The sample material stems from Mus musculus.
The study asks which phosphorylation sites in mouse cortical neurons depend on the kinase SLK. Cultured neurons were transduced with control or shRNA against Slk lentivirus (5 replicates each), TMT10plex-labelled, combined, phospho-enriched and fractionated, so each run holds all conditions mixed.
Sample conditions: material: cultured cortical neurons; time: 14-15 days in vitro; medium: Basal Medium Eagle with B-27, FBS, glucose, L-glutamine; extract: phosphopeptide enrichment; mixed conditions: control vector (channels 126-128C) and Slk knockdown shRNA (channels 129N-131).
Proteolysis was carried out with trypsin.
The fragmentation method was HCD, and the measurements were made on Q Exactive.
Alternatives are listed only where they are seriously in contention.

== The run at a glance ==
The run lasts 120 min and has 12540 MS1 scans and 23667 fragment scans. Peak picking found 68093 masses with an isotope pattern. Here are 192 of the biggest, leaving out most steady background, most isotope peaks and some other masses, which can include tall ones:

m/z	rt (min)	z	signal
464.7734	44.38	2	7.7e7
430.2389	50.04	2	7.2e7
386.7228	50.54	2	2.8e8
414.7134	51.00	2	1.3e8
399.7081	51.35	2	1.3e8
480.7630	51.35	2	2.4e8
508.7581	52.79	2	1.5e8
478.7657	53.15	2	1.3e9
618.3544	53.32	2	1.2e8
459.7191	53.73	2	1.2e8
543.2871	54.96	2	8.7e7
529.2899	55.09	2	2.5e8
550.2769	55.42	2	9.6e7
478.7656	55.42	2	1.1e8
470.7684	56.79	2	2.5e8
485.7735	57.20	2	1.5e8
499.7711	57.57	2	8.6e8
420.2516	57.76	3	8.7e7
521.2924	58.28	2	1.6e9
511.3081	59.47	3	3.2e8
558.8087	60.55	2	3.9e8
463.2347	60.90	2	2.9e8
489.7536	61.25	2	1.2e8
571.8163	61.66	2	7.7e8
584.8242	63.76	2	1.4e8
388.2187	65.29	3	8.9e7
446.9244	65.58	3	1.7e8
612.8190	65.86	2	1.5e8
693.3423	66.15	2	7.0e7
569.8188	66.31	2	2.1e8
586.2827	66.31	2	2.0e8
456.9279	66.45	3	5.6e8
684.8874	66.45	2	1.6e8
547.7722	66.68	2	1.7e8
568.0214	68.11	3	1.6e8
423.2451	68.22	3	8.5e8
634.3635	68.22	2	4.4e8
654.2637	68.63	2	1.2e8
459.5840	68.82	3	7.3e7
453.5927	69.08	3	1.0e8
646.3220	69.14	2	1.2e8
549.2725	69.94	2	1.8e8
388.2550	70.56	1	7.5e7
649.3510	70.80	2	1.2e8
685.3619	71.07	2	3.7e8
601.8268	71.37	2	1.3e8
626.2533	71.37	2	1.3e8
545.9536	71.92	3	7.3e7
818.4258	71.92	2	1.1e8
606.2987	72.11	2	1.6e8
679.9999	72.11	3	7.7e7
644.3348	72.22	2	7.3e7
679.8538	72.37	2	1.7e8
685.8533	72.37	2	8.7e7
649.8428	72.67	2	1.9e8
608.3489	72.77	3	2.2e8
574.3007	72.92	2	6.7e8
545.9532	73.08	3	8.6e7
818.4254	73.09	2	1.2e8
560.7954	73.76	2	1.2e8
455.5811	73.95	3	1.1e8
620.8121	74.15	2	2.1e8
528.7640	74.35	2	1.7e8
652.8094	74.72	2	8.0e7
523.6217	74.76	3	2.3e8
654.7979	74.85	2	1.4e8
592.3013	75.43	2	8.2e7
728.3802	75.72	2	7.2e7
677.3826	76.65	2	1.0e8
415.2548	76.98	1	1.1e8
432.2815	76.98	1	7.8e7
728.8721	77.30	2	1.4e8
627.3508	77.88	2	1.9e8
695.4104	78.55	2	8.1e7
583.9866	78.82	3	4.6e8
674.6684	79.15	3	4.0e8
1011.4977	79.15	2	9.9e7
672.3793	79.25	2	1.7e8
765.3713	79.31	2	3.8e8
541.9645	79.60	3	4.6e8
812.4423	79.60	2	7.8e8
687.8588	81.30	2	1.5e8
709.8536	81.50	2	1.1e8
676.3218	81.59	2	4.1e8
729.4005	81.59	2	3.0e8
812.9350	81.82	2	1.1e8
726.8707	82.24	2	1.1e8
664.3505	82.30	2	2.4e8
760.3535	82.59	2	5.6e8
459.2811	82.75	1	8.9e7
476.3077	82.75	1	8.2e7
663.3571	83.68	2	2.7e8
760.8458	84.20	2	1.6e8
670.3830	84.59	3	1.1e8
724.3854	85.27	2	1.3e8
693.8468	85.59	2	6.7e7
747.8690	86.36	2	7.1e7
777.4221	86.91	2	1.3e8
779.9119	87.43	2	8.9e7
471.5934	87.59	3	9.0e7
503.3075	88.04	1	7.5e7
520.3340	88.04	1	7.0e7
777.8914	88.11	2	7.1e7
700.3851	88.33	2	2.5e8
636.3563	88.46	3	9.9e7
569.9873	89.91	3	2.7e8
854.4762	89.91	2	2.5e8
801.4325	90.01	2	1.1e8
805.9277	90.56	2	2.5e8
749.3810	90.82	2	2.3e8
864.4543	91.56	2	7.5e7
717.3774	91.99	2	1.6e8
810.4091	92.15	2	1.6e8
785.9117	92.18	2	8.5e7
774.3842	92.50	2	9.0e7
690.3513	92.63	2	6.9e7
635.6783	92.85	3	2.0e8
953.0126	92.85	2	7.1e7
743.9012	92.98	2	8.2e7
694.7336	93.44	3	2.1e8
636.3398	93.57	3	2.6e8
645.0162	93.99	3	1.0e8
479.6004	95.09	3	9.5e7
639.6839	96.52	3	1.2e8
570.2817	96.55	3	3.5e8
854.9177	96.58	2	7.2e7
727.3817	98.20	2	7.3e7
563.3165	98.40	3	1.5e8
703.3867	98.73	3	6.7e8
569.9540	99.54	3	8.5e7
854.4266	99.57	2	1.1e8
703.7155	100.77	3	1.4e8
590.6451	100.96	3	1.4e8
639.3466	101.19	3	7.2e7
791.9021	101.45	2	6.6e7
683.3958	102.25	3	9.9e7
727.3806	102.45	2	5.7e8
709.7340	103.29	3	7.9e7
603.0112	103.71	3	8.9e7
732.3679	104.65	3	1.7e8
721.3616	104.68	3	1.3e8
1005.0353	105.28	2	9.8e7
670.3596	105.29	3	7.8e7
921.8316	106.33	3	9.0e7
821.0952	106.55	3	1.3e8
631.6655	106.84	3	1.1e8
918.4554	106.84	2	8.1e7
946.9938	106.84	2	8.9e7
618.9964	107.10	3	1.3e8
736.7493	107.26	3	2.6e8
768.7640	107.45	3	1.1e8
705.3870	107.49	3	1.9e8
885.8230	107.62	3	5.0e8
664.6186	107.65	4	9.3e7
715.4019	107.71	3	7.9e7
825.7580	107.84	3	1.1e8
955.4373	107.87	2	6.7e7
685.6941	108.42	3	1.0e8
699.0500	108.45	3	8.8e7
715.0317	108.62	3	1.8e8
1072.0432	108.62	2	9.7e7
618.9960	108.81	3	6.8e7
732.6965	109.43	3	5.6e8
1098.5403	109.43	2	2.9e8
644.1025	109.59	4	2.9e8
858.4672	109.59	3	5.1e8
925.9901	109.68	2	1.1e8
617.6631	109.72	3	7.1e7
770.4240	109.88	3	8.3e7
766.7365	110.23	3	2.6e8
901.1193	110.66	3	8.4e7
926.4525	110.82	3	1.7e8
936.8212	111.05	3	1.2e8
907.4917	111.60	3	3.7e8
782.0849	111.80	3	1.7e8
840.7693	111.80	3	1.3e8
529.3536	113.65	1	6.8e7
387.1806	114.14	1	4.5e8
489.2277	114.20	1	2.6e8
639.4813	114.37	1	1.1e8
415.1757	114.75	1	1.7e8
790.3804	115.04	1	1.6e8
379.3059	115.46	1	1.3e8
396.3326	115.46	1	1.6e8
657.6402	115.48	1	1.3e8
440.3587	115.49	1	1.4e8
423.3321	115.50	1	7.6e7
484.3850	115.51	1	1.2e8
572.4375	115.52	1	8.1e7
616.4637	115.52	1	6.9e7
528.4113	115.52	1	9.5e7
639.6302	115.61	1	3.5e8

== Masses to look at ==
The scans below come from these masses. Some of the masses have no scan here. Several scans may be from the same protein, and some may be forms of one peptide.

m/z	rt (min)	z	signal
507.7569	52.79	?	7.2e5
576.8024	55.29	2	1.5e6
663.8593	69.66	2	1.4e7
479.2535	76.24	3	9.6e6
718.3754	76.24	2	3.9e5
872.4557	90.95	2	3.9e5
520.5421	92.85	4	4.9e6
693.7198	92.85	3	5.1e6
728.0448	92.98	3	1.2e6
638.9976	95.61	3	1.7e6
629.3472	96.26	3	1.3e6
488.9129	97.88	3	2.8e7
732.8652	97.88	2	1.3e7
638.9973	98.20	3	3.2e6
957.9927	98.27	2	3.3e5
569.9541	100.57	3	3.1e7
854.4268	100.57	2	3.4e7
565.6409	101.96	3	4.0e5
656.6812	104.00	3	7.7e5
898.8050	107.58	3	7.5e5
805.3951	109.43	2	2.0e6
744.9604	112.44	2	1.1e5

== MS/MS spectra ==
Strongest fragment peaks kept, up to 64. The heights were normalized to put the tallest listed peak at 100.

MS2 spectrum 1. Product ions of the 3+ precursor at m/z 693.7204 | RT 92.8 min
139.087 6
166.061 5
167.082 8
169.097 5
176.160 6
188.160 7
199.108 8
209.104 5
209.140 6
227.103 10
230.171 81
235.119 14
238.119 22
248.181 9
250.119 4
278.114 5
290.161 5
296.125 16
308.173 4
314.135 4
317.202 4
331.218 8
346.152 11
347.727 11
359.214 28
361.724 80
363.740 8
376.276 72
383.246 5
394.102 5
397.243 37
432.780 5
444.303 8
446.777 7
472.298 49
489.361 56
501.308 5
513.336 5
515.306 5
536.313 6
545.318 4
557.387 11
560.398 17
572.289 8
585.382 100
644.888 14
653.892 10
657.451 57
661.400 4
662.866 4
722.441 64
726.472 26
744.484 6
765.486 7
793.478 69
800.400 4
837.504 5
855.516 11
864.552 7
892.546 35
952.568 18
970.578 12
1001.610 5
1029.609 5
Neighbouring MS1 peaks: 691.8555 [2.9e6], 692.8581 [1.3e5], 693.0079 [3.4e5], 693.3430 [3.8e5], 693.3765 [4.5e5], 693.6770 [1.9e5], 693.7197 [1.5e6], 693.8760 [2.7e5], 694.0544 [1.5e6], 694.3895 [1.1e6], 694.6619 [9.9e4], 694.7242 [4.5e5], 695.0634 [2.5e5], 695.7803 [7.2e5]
Ion assignments: 376.276 [y1 +K(+229.16)] | 489.361 [y2 +L] | 560.398 [y3 +A] | 657.451 [y4 +P] | 359.214 [b1 +(+229.16)-E] | 472.298 [b2 +L] | 585.382 [b3 +L] | 722.441 [b4 +H] | 361.724 [b4^2] | 793.478 [b5 +A] | 397.243 [b5^2] | 892.546 [b6 +V] | 446.777 [b6^2] | 1029.609 [b7 +H] | 515.306 [b7^2] | 726.472 [y5-H3PO4] | 363.740 [y5-H3PO4^2] | 855.516 [y6-H3PO4] | 952.568 [y7-H3PO4] | 545.318 [y8-H3PO4^2] | 662.866 [b10-H3PO4^2] | 331.218 [a1] | 444.303 [a2] | 557.387 [a3] | 765.486 [a5] | 864.552 [a6] | 1001.610 [a7] | 169.097 [int(PA)] | 199.108 [int(PE-CO)] | 209.104 [int(HA)] | 227.103 [int(PE)] | 235.119 [int(HP)] | 308.173 [int(HAV)] | 394.102 [int(PES(+79.97))] | 230.171 [cleaved tag]
Match: (+229.16)-ELLHAVHPES(+79.97)PALK(+229.16)
How sure: high
Other contenders: n/a
Protein: Phosphatidylinositol-3,5-bisphosphate 3-phosphatase MTMR6 (Mtmr6, Q8VE11)

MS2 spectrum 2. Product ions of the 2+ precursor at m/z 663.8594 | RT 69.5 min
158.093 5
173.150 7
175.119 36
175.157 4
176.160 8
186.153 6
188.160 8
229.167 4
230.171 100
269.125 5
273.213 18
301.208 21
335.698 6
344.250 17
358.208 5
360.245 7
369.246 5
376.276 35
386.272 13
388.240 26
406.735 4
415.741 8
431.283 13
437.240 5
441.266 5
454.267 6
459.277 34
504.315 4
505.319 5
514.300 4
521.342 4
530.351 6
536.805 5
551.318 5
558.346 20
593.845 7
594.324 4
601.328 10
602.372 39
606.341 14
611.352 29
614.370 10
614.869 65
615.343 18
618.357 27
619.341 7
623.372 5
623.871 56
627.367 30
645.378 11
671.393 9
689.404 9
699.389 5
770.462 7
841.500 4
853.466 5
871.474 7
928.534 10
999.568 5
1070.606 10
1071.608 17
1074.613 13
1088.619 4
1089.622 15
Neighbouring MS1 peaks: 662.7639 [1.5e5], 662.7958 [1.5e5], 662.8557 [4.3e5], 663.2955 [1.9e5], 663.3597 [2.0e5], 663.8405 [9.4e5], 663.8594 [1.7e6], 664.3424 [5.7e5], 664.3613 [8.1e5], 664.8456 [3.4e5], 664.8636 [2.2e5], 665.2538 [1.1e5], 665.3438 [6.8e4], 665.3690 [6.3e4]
Ion assignments: 376.276 [y1 +K(+229.16)] | 505.319 [y2 +E] | 602.372 [y3 +P] | 301.208 [b1 +(+229.16)-A] | 388.240 [b2 +S] | 459.277 [b3 +A] | 558.346 [b4 +V] | 671.393 [y4-H3PO4] | 770.462 [y5-H3PO4] | 841.500 [y6-H3PO4] | 928.534 [y7-H3PO4] | 441.266 [b3-H2O] | 627.367 [b5-H3PO4] | 853.466 [b7-H3PO4] | 273.213 [a1] | 360.245 [a2] | 431.283 [a3] | 530.351 [a4] | 614.869 [parent-H3PO4^2] | 230.171 [cleaved tag]
Match: (+229.16)-ASAVS(+79.97)PEK(+229.16)
How sure: high
Other contenders: n/a
Protein: Treacle protein (Tcof1, O08784)

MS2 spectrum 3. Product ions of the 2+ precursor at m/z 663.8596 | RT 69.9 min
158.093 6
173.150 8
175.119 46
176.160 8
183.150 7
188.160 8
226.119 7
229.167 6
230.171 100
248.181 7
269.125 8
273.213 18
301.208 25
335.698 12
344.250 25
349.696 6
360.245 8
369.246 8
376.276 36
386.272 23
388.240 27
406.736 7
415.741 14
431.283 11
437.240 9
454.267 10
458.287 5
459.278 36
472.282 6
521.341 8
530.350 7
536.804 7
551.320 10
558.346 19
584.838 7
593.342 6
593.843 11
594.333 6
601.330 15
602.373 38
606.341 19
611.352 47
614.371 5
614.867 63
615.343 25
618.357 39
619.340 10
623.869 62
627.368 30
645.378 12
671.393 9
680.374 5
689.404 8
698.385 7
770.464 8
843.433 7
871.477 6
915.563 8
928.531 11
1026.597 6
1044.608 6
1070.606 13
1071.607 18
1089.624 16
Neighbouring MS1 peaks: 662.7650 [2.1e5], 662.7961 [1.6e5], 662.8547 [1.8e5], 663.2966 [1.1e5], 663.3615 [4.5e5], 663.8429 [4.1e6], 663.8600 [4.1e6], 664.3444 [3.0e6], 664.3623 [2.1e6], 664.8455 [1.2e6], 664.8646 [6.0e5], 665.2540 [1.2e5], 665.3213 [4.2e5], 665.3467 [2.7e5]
The same precursor as scan 2 and at about the same time. Recurring here: scan 2's b1, b2, b3, b4, y1 and y3.
Ion assignments: 376.276 [y1 +K(+229.16)] | 602.373 [y3 +PE] | 301.208 [b1 +(+229.16)-A] | 388.240 [b2 +S] | 459.278 [b3 +A] | 558.346 [b4 +V] | 671.393 [y4-H3PO4] | 770.464 [y5-H3PO4] | 928.531 [y7-H3PO4] | 627.368 [b5-H3PO4] | 273.213 [a1] | 360.245 [a2] | 431.283 [a3] | 530.350 [a4] | 614.867 [parent-H3PO4^2] | 230.171 [cleaved tag]
Match: (+229.16)-ASAVS(+79.97)PEK(+229.16)
How sure: high
Other contenders: n/a
Protein: Treacle protein (Tcof1, O08784)

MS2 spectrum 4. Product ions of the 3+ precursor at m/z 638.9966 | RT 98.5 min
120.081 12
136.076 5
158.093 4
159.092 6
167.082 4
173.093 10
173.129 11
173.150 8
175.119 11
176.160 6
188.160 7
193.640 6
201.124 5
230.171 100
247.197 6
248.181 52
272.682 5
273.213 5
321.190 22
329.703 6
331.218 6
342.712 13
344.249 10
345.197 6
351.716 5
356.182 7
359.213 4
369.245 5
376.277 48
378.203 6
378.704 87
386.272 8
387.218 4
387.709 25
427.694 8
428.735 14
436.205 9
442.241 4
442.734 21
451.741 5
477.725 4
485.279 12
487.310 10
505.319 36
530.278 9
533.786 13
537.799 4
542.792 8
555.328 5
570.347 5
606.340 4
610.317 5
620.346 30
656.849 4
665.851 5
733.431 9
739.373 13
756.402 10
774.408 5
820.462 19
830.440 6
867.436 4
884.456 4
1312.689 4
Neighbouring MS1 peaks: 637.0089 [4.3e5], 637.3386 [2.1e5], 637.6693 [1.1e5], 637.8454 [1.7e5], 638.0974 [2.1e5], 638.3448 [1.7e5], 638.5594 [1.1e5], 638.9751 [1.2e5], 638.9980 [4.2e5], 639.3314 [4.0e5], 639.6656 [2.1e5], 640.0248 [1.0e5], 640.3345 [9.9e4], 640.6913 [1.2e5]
Ion assignments: 376.277 [y1 +K(+229.16)] | 505.319 [y2 +E] | 620.346 [y3 +D] | 733.431 [y4 +L] | 820.462 [y5 +S] | 386.272 [b1 +(+229.16)-R] | 193.640 [b1^2] | 427.694 [b4^2 +WS(+79.97)D] | 487.310 [y2-H2O] | 555.328 [b2-NH3] | 321.190 [b3-H3PO4^2] | 756.402 [b4-H3PO4] | 378.704 [b4-H3PO4^2] | 884.456 [b5-H3PO4] | 442.734 [b5-H3PO4^2] | 542.792 [b7-H3PO4^2] | 1312.689 [b9-H3PO4] | 656.849 [b9-H3PO4^2] | 606.340 [parent-H3PO4^3] | 173.129 [int(LS-CO)] | 201.124 [int(LS)] | 159.092 [immonium W] | 230.171 [cleaved tag]
Match: (+229.16)-RWS(+79.97)DQLSLDEK(+229.16)
How sure: high
Other contenders: n/a
Protein: WD repeat and FYVE domain-containing protein 3 (Wdfy3, Q6VNB8)

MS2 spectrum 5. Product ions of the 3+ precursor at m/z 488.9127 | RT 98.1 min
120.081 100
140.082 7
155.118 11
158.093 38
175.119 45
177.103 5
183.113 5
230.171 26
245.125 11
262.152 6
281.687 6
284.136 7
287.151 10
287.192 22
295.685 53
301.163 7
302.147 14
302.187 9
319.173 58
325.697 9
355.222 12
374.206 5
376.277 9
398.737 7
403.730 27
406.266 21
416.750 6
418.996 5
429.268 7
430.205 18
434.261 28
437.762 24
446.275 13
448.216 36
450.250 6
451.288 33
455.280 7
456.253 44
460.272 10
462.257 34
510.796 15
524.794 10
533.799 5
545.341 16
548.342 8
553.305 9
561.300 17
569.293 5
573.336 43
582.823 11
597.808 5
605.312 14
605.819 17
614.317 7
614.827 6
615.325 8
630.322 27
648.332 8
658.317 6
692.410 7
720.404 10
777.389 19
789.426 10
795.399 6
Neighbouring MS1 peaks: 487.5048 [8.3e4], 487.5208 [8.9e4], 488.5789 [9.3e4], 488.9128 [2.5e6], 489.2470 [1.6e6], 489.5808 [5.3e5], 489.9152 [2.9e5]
Ion assignments: 175.119 [y1 +R] | 262.152 [y2 +S] | 319.173 [y3 +G] | 448.216 [y4 +E] | 561.300 [y5 +L] | 287.192 [b1 +(+229.16)-G] | 434.261 [b2 +F] | 295.685 [b3^2 +R] | 158.093 [y1-NH3] | 245.125 [y2-NH3] | 301.163 [y3-H2O] | 302.147 [y3-NH3] | 430.205 [y4-H2O] | 630.322 [y6-H3PO4] | 777.389 [y7-H3PO4] | 573.336 [b3-NH3] | 720.404 [b4-NH3] | 403.730 [b5-H3PO4^2] | 460.272 [b6-H3PO4^2] | 524.794 [b7-H3PO4^2] | 553.305 [b8-H3PO4^2] | 406.266 [a2] | 456.253 [parent-H3PO4^3] | 120.081 [immonium F] | 230.171 [cleaved tag]
Match: (+229.16)-GFRFS(+79.97)LEGSR
How sure: high
Other contenders: n/a
Protein: Sodium channel protein type 2 subunit alpha (Scn2a, B1AWN6)

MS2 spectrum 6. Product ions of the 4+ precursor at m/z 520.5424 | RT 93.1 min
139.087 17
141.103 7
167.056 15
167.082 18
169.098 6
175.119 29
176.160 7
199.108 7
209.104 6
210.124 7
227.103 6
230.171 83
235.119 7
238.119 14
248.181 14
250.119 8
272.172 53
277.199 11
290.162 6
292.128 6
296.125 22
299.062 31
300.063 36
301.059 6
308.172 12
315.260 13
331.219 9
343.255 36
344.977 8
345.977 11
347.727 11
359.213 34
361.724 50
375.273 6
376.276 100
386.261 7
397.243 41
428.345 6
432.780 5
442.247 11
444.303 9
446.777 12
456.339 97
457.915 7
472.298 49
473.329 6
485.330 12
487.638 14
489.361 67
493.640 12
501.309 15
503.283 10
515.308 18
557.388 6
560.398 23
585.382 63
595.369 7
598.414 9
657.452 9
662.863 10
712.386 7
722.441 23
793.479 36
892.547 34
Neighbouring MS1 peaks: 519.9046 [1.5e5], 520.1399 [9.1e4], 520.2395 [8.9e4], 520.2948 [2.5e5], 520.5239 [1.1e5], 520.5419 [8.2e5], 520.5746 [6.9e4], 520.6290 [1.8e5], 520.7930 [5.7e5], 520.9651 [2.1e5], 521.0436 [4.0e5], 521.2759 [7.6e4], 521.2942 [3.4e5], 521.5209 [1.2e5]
The same neutral mass as scan 1, at another charge and at about the same time. Recurring here: scan 1's b5^2, b6, b6^2, b7^2, y1, y2, y3 and y4.
Ion assignments: 376.276 [y1 +K(+229.16)] | 489.361 [y2 +L] | 560.398 [y3 +A] | 657.452 [y4 +P] | 359.213 [b1 +(+229.16)-E] | 472.298 [b2 +L] | 585.382 [b3 +L] | 722.441 [b4 +H] | 361.724 [b4^2] | 793.479 [b5 +A] | 397.243 [b5^2] | 892.547 [b6 +V] | 446.777 [b6^2] | 515.308 [b7^2 +H] | 662.863 [b10-H3PO4^2] | 331.219 [a1] | 444.303 [a2] | 557.388 [a3] | 141.103 [int(PA-CO)] | 169.098 [int(PA)] | 199.108 [int(PE-CO)] | 209.104 [int(HA)] | 227.103 [int(PE)] | 235.119 [int(HP)] | 308.172 [int(HAV)] | 230.171 [cleaved tag]
Match: (+229.16)-ELLHAVHPES(+79.97)PALK(+229.16)
How sure: high
Other contenders: n/a
Protein: Phosphatidylinositol-3,5-bisphosphate 3-phosphatase MTMR6 (Mtmr6, Q8VE11)

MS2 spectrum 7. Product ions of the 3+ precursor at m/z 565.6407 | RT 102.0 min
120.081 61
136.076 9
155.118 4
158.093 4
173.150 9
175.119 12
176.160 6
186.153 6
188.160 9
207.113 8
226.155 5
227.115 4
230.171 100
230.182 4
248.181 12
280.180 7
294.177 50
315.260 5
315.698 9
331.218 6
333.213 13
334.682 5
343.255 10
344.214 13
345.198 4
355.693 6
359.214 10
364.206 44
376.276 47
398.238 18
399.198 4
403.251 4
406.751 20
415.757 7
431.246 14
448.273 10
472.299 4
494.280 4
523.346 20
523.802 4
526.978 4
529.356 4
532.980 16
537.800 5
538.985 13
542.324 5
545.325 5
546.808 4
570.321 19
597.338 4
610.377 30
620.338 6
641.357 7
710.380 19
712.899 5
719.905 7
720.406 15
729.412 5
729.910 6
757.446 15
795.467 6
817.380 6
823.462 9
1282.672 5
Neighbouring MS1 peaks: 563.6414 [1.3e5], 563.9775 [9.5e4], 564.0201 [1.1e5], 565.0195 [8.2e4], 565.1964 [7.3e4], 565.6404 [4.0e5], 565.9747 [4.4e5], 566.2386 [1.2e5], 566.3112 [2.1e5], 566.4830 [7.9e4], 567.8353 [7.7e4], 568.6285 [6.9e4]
Ion assignments: 376.276 [y1 +K(+229.16)] | 523.346 [y2 +F] | 610.377 [y3 +S] | 757.446 [y4 +F] | 344.214 [b1 +(+229.16)-N] | 431.246 [b2 +S] | 294.177 [b3^2 +R] | 570.321 [b3-NH3] | 641.357 [b4-NH3] | 364.206 [b5-H3PO4^2] | 494.280 [b7-H3PO4^2] | 537.800 [b8-H3PO4^2] | 403.251 [a2] | 532.980 [parent-H3PO4^3] | 120.081 [immonium F] | 230.171 [cleaved tag]
Match: (+229.16)-NSRAS(+79.97)LFSFK(+229.16)
How sure: high
Other contenders: n/a
Protein: Sodium channel protein type 2 subunit alpha (Scn2a, B1AWN6)

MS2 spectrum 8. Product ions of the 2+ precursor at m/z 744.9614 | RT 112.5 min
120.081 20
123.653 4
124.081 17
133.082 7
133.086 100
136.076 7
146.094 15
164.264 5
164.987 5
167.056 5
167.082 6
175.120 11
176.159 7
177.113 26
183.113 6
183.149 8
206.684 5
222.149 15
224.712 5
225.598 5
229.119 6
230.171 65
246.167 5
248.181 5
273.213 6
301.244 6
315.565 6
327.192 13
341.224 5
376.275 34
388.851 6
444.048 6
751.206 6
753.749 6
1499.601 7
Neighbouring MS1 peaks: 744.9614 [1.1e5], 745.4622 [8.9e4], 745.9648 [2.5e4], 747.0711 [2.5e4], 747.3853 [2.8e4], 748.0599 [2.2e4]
Ion assignments: -
Match: no peptide assigned

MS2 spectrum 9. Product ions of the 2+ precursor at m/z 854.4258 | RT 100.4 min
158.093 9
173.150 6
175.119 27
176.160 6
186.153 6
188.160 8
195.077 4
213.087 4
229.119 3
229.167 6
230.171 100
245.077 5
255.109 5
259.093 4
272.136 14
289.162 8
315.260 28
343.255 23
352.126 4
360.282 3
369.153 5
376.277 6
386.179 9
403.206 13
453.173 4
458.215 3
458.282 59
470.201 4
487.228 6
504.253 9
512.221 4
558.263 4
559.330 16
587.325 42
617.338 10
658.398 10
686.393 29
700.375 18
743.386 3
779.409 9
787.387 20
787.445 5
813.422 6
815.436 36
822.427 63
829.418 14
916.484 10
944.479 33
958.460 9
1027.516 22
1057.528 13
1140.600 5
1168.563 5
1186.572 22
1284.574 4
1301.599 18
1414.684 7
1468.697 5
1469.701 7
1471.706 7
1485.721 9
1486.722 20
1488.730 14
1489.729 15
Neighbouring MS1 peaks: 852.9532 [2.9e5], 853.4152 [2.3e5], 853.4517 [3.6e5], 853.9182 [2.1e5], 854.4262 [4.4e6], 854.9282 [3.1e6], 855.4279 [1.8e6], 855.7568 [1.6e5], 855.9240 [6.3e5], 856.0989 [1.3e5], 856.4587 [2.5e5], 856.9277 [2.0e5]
Ion assignments: 175.119 [y1 +R] | 289.162 [y2 +N] | 403.206 [y3 +N] | 504.253 [y4 +T] | 617.338 [y5 +L] | 343.255 [b1 +(+229.16)-I] | 458.282 [b2 +D] | 587.325 [b3 +E] | 686.393 [b4 +V] | 815.436 [b5 +E] | 944.479 [b6 +E] | 158.093 [y1-NH3] | 272.136 [y2-NH3] | 386.179 [y3-NH3] | 487.228 [y4-NH3] | 700.375 [y6-CH4SO] | 829.418 [y7-CH4SO] | 958.460 [y8-CH4SO] | 1057.528 [y9-CH4SO] | 1186.572 [y10-CH4SO] | 1301.599 [y11-CH4SO] | 1027.516 [b7-CH4SO] | 1140.600 [b8-CH4SO] | 315.260 [a1] | 559.330 [a3] | 658.398 [a4] | 787.445 [a5] | 916.484 [a6] | 822.427 [parent-CH4SO^2] | 229.119 [int(EV)] | 245.077 [int(DE)] | 259.093 [int(EE)] | 230.171 [cleaved tag]
Match: (+229.16)-IDEVEEM(+15.99)LTNNR
How sure: high
Other contenders: n/a
Protein: NADH dehydrogenase [ubiquinone] iron-sulfur protein 2, mitochondrial (Ndufs2, Q91WD5)

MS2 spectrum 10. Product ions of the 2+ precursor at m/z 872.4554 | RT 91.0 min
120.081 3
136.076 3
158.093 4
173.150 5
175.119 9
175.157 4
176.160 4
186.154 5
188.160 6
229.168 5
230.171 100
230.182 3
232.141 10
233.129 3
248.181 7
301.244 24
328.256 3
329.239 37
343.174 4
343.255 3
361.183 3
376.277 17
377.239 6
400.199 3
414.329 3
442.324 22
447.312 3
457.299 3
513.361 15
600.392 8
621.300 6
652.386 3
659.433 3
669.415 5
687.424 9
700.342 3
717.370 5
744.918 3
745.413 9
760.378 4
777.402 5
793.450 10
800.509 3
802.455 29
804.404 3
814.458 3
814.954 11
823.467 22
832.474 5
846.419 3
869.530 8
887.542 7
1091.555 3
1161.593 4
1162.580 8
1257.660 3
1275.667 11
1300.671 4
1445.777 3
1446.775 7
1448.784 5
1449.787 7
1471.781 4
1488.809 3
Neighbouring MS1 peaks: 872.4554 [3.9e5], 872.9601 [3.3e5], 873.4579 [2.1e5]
Ion assignments: 175.119 [y1 +R] | 232.141 [y2 +G] | 361.183 [y3 +E] | 777.402 [y6 +PYR] | 329.239 [b1 +(+229.16)-V] | 442.324 [b2 +L] | 513.361 [b3 +A] | 600.392 [b4 +S] | 687.424 [b5 +S] | 800.509 [b6 +L] | 158.093 [y1-NH3] | 343.174 [y3-H2O] | 760.378 [y6-NH3] | 846.419 [y7-H3PO4] | 669.415 [b5-H2O] | 869.530 [b7-H3PO4] | 301.244 [a1] | 414.329 [a2] | 659.433 [a5] | 823.467 [parent-H3PO4^2] | 136.076 [immonium Y] | 230.171 [cleaved tag]
Match: (+229.16)-VLASSLS(+79.97)PYREGR
How sure: high
Other contenders: n/a
Protein: Serine-rich coiled-coil domain-containing protein 1 (Ccser1, Q8C0C4)

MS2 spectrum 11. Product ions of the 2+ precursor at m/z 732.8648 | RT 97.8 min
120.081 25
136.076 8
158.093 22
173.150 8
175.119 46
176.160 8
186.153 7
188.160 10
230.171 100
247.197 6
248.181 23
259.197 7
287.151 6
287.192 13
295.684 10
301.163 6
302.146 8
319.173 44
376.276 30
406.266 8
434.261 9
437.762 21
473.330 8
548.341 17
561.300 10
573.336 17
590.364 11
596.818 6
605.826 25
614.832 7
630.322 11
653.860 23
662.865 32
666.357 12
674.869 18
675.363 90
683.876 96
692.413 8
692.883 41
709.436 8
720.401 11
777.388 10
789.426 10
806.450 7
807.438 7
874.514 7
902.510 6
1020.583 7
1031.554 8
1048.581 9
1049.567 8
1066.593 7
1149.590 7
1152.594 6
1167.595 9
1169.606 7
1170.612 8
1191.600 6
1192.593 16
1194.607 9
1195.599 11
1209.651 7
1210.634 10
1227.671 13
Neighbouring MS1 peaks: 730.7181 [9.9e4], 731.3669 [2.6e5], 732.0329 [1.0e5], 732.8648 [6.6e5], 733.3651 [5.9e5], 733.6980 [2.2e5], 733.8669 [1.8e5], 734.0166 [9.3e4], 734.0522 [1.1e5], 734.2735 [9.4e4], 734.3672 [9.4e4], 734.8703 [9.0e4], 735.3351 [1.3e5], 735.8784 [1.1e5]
Same neutral mass as scan 5, at another charge and at about the same time. The peaks in common include that scan's b1, b2, y1, y3 and y5.
Ion assignments: 175.119 [y1 +R] | 319.173 [y3 +GS] | 561.300 [y5 +LE] | 287.192 [b1 +(+229.16)-G] | 434.261 [b2 +F] | 590.364 [b3 +R] | 158.093 [y1-NH3] | 301.163 [y3-H2O] | 302.146 [y3-NH3] | 630.322 [y6-H3PO4] | 777.388 [y7-H3PO4] | 573.336 [b3-NH3] | 720.401 [b4-NH3] | 806.450 [b5-H3PO4] | 1048.581 [b7-H3PO4] | 596.818 [b9-H3PO4^2] | 259.197 [a1] | 406.266 [a2] | 683.876 [parent-H3PO4^2] | 120.081 [immonium F] | 230.171 [cleaved tag]
Match: (+229.16)-GFRFS(+79.97)LEGSR
How sure: fairly high
Other contenders: (+229.16)-GFRFSLEGS(+79.97)R (very low)
The doubt is over which residue is modified.
Protein: Sodium channel protein type 2 subunit alpha (Scn2a, B1AWN6)

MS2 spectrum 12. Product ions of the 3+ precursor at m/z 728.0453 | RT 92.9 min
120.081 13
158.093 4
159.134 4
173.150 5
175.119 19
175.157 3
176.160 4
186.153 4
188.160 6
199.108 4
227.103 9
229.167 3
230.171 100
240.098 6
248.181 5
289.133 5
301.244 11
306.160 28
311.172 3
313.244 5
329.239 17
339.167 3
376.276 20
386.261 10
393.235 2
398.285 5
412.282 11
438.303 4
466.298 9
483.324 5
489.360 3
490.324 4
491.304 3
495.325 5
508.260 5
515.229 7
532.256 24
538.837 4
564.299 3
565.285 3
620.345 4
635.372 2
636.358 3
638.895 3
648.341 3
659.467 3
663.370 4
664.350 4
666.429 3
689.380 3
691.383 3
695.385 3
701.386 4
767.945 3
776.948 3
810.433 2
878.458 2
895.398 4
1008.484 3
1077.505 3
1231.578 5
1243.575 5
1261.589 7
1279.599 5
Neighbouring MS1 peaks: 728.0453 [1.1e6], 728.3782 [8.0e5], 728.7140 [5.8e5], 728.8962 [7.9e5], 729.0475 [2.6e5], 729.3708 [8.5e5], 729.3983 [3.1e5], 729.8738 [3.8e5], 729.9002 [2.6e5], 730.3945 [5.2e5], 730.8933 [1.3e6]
Ion assignments: 175.119 [y1 +R] | 306.160 [y2 +M] | 532.256 [y4 +PE] | 895.398 [y7 +SFE] | 1008.484 [y8 +L] | 329.239 [b1 +(+229.16)-V] | 466.298 [b2 +H] | 412.282 [b3^2 +K(+229.16)] | 158.093 [y1-NH3] | 289.133 [y2-NH3] | 515.229 [y4-NH3] | 1077.505 [y9-H2O] | 1261.589 [y11-H3PO4] | 878.458 [y13-H3PO4^2] | 538.837 [b6-H3PO4^2] | 638.895 [b8-H3PO4^2] | 776.948 [b10-H3PO4^2] | 301.244 [a1] | 438.303 [a2] | 695.385 [parent-H3PO4^3] | 199.108 [int(EP-CO)] | 227.103 [int(EP)] | 495.325 [int(HK(+229.16))] | 120.081 [immonium F] | 230.171 [cleaved tag]
Match: (+229.16)-VHK(+229.16)PS(+79.97)SLSFEPEMR
How sure: low
Other contenders: (+229.16)-VHK(+229.16)PSS(+79.97)LSFEPEMR (low)
The doubt is over which residue is modified.
Protein: WD repeat and FYVE domain-containing protein 3 (Wdfy3, Q6VNB8)

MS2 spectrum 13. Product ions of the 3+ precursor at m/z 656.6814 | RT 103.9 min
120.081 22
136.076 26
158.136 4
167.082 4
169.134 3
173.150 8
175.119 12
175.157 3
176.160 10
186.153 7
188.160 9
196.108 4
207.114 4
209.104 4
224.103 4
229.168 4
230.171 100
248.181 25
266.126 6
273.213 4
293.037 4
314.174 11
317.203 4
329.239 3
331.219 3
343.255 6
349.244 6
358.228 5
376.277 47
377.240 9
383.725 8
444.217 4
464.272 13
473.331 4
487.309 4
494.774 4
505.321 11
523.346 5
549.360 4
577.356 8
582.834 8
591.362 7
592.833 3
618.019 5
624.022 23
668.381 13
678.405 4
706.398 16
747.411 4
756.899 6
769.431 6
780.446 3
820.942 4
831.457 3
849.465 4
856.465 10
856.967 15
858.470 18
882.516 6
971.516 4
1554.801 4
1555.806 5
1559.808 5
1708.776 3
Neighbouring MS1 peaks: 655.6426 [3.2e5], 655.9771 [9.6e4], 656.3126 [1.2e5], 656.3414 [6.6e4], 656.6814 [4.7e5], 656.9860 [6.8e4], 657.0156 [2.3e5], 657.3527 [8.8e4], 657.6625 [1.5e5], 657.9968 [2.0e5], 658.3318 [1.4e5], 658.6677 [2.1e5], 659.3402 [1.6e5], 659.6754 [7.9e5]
Ion assignments: 376.277 [y1 +K(+229.16)] | 505.321 [y2 +E] | 668.381 [y3 +Y] | 769.431 [y4 +T] | 882.516 [y5 +L] | 377.240 [b1 +(+229.16)-F] | 464.272 [b2 +S] | 577.356 [b3 +L] | 706.398 [b4 +E] | 487.309 [y2-H2O] | 582.834 [y8-H3PO4^2] | 747.411 [y11-H3PO4^2] | 494.774 [b7-H3PO4^2] | 349.244 [a1] | 549.360 [a3] | 678.405 [a4] | 624.022 [parent-H3PO4^3] | 120.081 [immonium F] | 136.076 [immonium Y] | 230.171 [cleaved tag]
Match: (+229.16)-FSLEGS(+79.97)RLTYEK(+229.16)
How sure: high
Other contenders: n/a
Protein: Sodium channel protein type 2 subunit alpha (Scn2a, B1AWN6)

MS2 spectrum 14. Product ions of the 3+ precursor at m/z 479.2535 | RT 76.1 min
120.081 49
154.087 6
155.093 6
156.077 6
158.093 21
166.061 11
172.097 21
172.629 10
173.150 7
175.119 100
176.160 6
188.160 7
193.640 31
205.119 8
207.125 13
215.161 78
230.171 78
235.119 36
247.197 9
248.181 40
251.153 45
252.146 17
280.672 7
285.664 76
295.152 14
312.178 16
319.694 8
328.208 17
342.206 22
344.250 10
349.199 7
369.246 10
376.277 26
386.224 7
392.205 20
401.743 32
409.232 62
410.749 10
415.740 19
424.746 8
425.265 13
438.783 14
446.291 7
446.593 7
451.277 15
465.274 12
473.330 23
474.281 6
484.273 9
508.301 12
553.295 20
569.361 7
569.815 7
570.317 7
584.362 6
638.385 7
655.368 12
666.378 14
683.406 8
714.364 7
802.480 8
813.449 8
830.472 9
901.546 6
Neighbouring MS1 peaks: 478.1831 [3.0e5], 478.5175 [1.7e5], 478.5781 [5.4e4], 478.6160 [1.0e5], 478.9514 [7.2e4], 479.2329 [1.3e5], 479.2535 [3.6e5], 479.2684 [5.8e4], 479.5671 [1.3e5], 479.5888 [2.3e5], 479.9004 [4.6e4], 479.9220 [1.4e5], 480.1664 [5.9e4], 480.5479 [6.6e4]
Ion assignments: 175.119 [y1 +R] | 312.178 [y2 +H] | 409.232 [y3 +P] | 205.119 [y3^2] | 508.301 [y4 +V] | 655.368 [y5 +F] | 193.640 [b1^2 +(+229.16)-R] | 251.153 [b2^2 +D] | 158.093 [y1-NH3] | 295.152 [y2-NH3] | 392.205 [y3-NH3] | 484.273 [b2-NH3] | 570.317 [b3-H3PO4] | 285.664 [b3-H3PO4^2] | 683.406 [b4-H3PO4] | 342.206 [b4-H3PO4^2] | 830.472 [b5-H3PO4] | 415.740 [b5-H3PO4^2] | 465.274 [b6-H3PO4^2] | 446.593 [parent-H3PO4^3] | 207.125 [int(PH-CO)] | 235.119 [int(PH)] | 120.081 [immonium F] | 230.171 [cleaved tag]
Match: (+229.16)-RDS(+79.97)LFVPHR
How sure: high
Other contenders: n/a
Protein: Sodium channel protein type 2 subunit alpha (Scn2a, B1AWN6) (or a close relative)

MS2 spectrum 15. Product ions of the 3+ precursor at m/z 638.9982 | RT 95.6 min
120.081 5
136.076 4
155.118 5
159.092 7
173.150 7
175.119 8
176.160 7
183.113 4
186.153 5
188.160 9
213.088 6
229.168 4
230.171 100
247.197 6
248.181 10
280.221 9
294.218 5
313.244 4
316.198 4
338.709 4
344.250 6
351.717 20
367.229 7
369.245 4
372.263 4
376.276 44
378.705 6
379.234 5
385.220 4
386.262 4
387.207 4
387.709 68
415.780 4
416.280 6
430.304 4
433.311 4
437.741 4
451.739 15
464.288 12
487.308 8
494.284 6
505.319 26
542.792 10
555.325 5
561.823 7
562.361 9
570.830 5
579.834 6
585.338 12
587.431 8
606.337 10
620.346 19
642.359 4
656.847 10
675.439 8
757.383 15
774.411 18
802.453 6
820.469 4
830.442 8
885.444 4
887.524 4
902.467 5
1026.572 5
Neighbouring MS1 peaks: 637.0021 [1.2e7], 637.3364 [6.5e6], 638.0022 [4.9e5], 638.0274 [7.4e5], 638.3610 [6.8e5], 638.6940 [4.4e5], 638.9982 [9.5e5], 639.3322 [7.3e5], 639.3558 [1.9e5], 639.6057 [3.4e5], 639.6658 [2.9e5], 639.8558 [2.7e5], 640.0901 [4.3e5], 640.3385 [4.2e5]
The same precursor as scan 4, but 3 min earlier. A modification may sit on another residue here, which would move the fragments between the two sites. Recurring here: scan 4's y1, y2 and y3.
Ion assignments: 376.276 [y1 +K(+229.16)] | 505.319 [y2 +E] | 620.346 [y3 +D] | 774.411 [b4] | 387.709 [b4^2] | 902.467 [b5 +Q] | 451.739 [b5^2] | 487.308 [y2-H2O] | 802.453 [y5-H3PO4] | 555.325 [b2-NH3] | 642.359 [b3-NH3] | 757.383 [b4-NH3] | 378.705 [b4-H2O^2] | 885.444 [b5-NH3] | 542.792 [b7-H3PO4^2] | 656.847 [b9-H3PO4^2] | 606.337 [parent-H3PO4^3] | 159.092 [immonium W] | 230.171 [cleaved tag]
Match: (+229.16)-RWSDQLS(+79.97)LDEK(+229.16)
How sure: high
Other contenders: n/a
Protein: WD repeat and FYVE domain-containing protein 3 (Wdfy3, Q6VNB8)

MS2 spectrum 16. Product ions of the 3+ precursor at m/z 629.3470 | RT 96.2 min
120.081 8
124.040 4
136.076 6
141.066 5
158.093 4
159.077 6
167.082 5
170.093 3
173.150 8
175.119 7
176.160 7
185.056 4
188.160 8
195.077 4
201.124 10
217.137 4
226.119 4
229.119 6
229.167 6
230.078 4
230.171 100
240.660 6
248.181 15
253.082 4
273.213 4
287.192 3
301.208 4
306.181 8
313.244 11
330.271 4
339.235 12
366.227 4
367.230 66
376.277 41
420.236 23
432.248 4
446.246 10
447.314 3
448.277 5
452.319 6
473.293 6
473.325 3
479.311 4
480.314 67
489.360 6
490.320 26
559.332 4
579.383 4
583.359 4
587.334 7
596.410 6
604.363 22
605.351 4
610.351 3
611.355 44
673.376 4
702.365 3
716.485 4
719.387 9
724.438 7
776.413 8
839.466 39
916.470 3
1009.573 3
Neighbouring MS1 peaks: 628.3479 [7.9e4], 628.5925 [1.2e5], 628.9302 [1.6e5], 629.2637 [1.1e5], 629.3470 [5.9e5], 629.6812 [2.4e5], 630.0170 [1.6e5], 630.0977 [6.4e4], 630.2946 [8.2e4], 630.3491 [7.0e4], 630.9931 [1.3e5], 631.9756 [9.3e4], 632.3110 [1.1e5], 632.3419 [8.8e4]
Ion assignments: 376.277 [y1 +K(+229.16)] | 490.320 [y2 +N] | 604.363 [y3 +N] | 719.387 [y4 +N(+0.98)] | 776.413 [y5 +G] | 367.230 [b1 +(+229.16)-H] | 480.314 [b2 +I] | 240.660 [b2^2] | 611.355 [b3 +M] | 306.181 [b3^2] | 724.438 [b4 +I] | 839.466 [b5 +D] | 420.236 [b5^2] | 1009.573 [b7 +LG] | 473.293 [y2-NH3] | 587.334 [y3-NH3] | 702.365 [y4-NH3] | 916.470 [y7-H2O] | 339.235 [a1] | 452.319 [a2] | 583.359 [a3] | 141.066 [int(GT-H2O)] | 159.077 [int(GT)] | 201.124 [int(ID-CO)] | 229.119 [int(ID)] | 230.078 [int(N(+0.98)N)] | 230.171 [cleaved tag]
Match: (+229.16)-HIMIDLGTGN(+0.98)NNK(+229.16)
How sure: high
Other contenders: n/a
Protein: Thioredoxin-like protein 4A (Txnl4a, P83877)

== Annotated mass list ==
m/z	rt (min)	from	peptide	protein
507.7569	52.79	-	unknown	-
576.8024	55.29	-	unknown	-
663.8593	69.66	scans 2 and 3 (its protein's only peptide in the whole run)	(+229.16)-ASAVS(+79.97)PEK(+229.16)	Tcof1 (rests on one peptide)
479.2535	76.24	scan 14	(+229.16)-RDS(+79.97)LFVPHR	Scn2a (or a close relative)
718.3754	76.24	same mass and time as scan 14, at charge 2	(+229.16)-RDS(+79.97)LFVPHR	Scn2a (or a close relative)
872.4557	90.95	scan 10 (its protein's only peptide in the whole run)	(+229.16)-VLASSLS(+79.97)PYREGR	Ccser1 (rests on one peptide)
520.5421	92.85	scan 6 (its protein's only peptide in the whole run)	(+229.16)-ELLHAVHPES(+79.97)PALK(+229.16)	Mtmr6 (rests on one peptide)
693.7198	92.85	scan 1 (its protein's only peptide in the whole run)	(+229.16)-ELLHAVHPES(+79.97)PALK(+229.16)	Mtmr6 (rests on one peptide)
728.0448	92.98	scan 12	(+229.16)-VHK(+229.16)PS(+79.97)SLSFEPEMR (site uncertain)	Wdfy3
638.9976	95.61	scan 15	(+229.16)-RWSDQLS(+79.97)LDEK(+229.16)	Wdfy3
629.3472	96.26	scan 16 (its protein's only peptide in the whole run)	(+229.16)-HIMIDLGTGN(+0.98)NNK(+229.16)	Txnl4a (rests on one peptide)
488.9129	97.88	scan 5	(+229.16)-GFRFS(+79.97)LEGSR	Scn2a
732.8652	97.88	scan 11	(+229.16)-GFRFS(+79.97)LEGSR (site uncertain)	Scn2a
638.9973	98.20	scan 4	(+229.16)-RWS(+79.97)DQLSLDEK(+229.16)	Wdfy3
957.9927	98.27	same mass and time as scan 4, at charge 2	(+229.16)-RWS(+79.97)DQLSLDEK(+229.16)	Wdfy3
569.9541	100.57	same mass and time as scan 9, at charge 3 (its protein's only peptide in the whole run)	(+229.16)-IDEVEEM(+15.99)LTNNR	Ndufs2 (rests on one peptide)
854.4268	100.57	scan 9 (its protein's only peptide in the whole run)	(+229.16)-IDEVEEM(+15.99)LTNNR	Ndufs2 (rests on one peptide)
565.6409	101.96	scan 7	(+229.16)-NSRAS(+79.97)LFSFK(+229.16)	Scn2a
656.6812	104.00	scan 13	(+229.16)-FSLEGS(+79.97)RLTYEK(+229.16)	Scn2a
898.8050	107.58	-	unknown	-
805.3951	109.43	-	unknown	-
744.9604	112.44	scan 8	unknown	-

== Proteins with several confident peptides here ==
- Scans 4, 12 and 15: 2 peptides of WD repeat and FYVE domain-containing protein 3 (Wdfy3, Q6VNB8). These scans cover residues 965-978 and 3315-3325 of its 3508 residues.
- Scans 5, 7, 11, 13 and 14: 4 peptides of Sodium channel protein type 2 subunit alpha (Scn2a, B1AWN6). These scans cover residues 536-550, 572-581 and 608-616 of its 2006 residues. 1 of the peptides could also come from a close relative.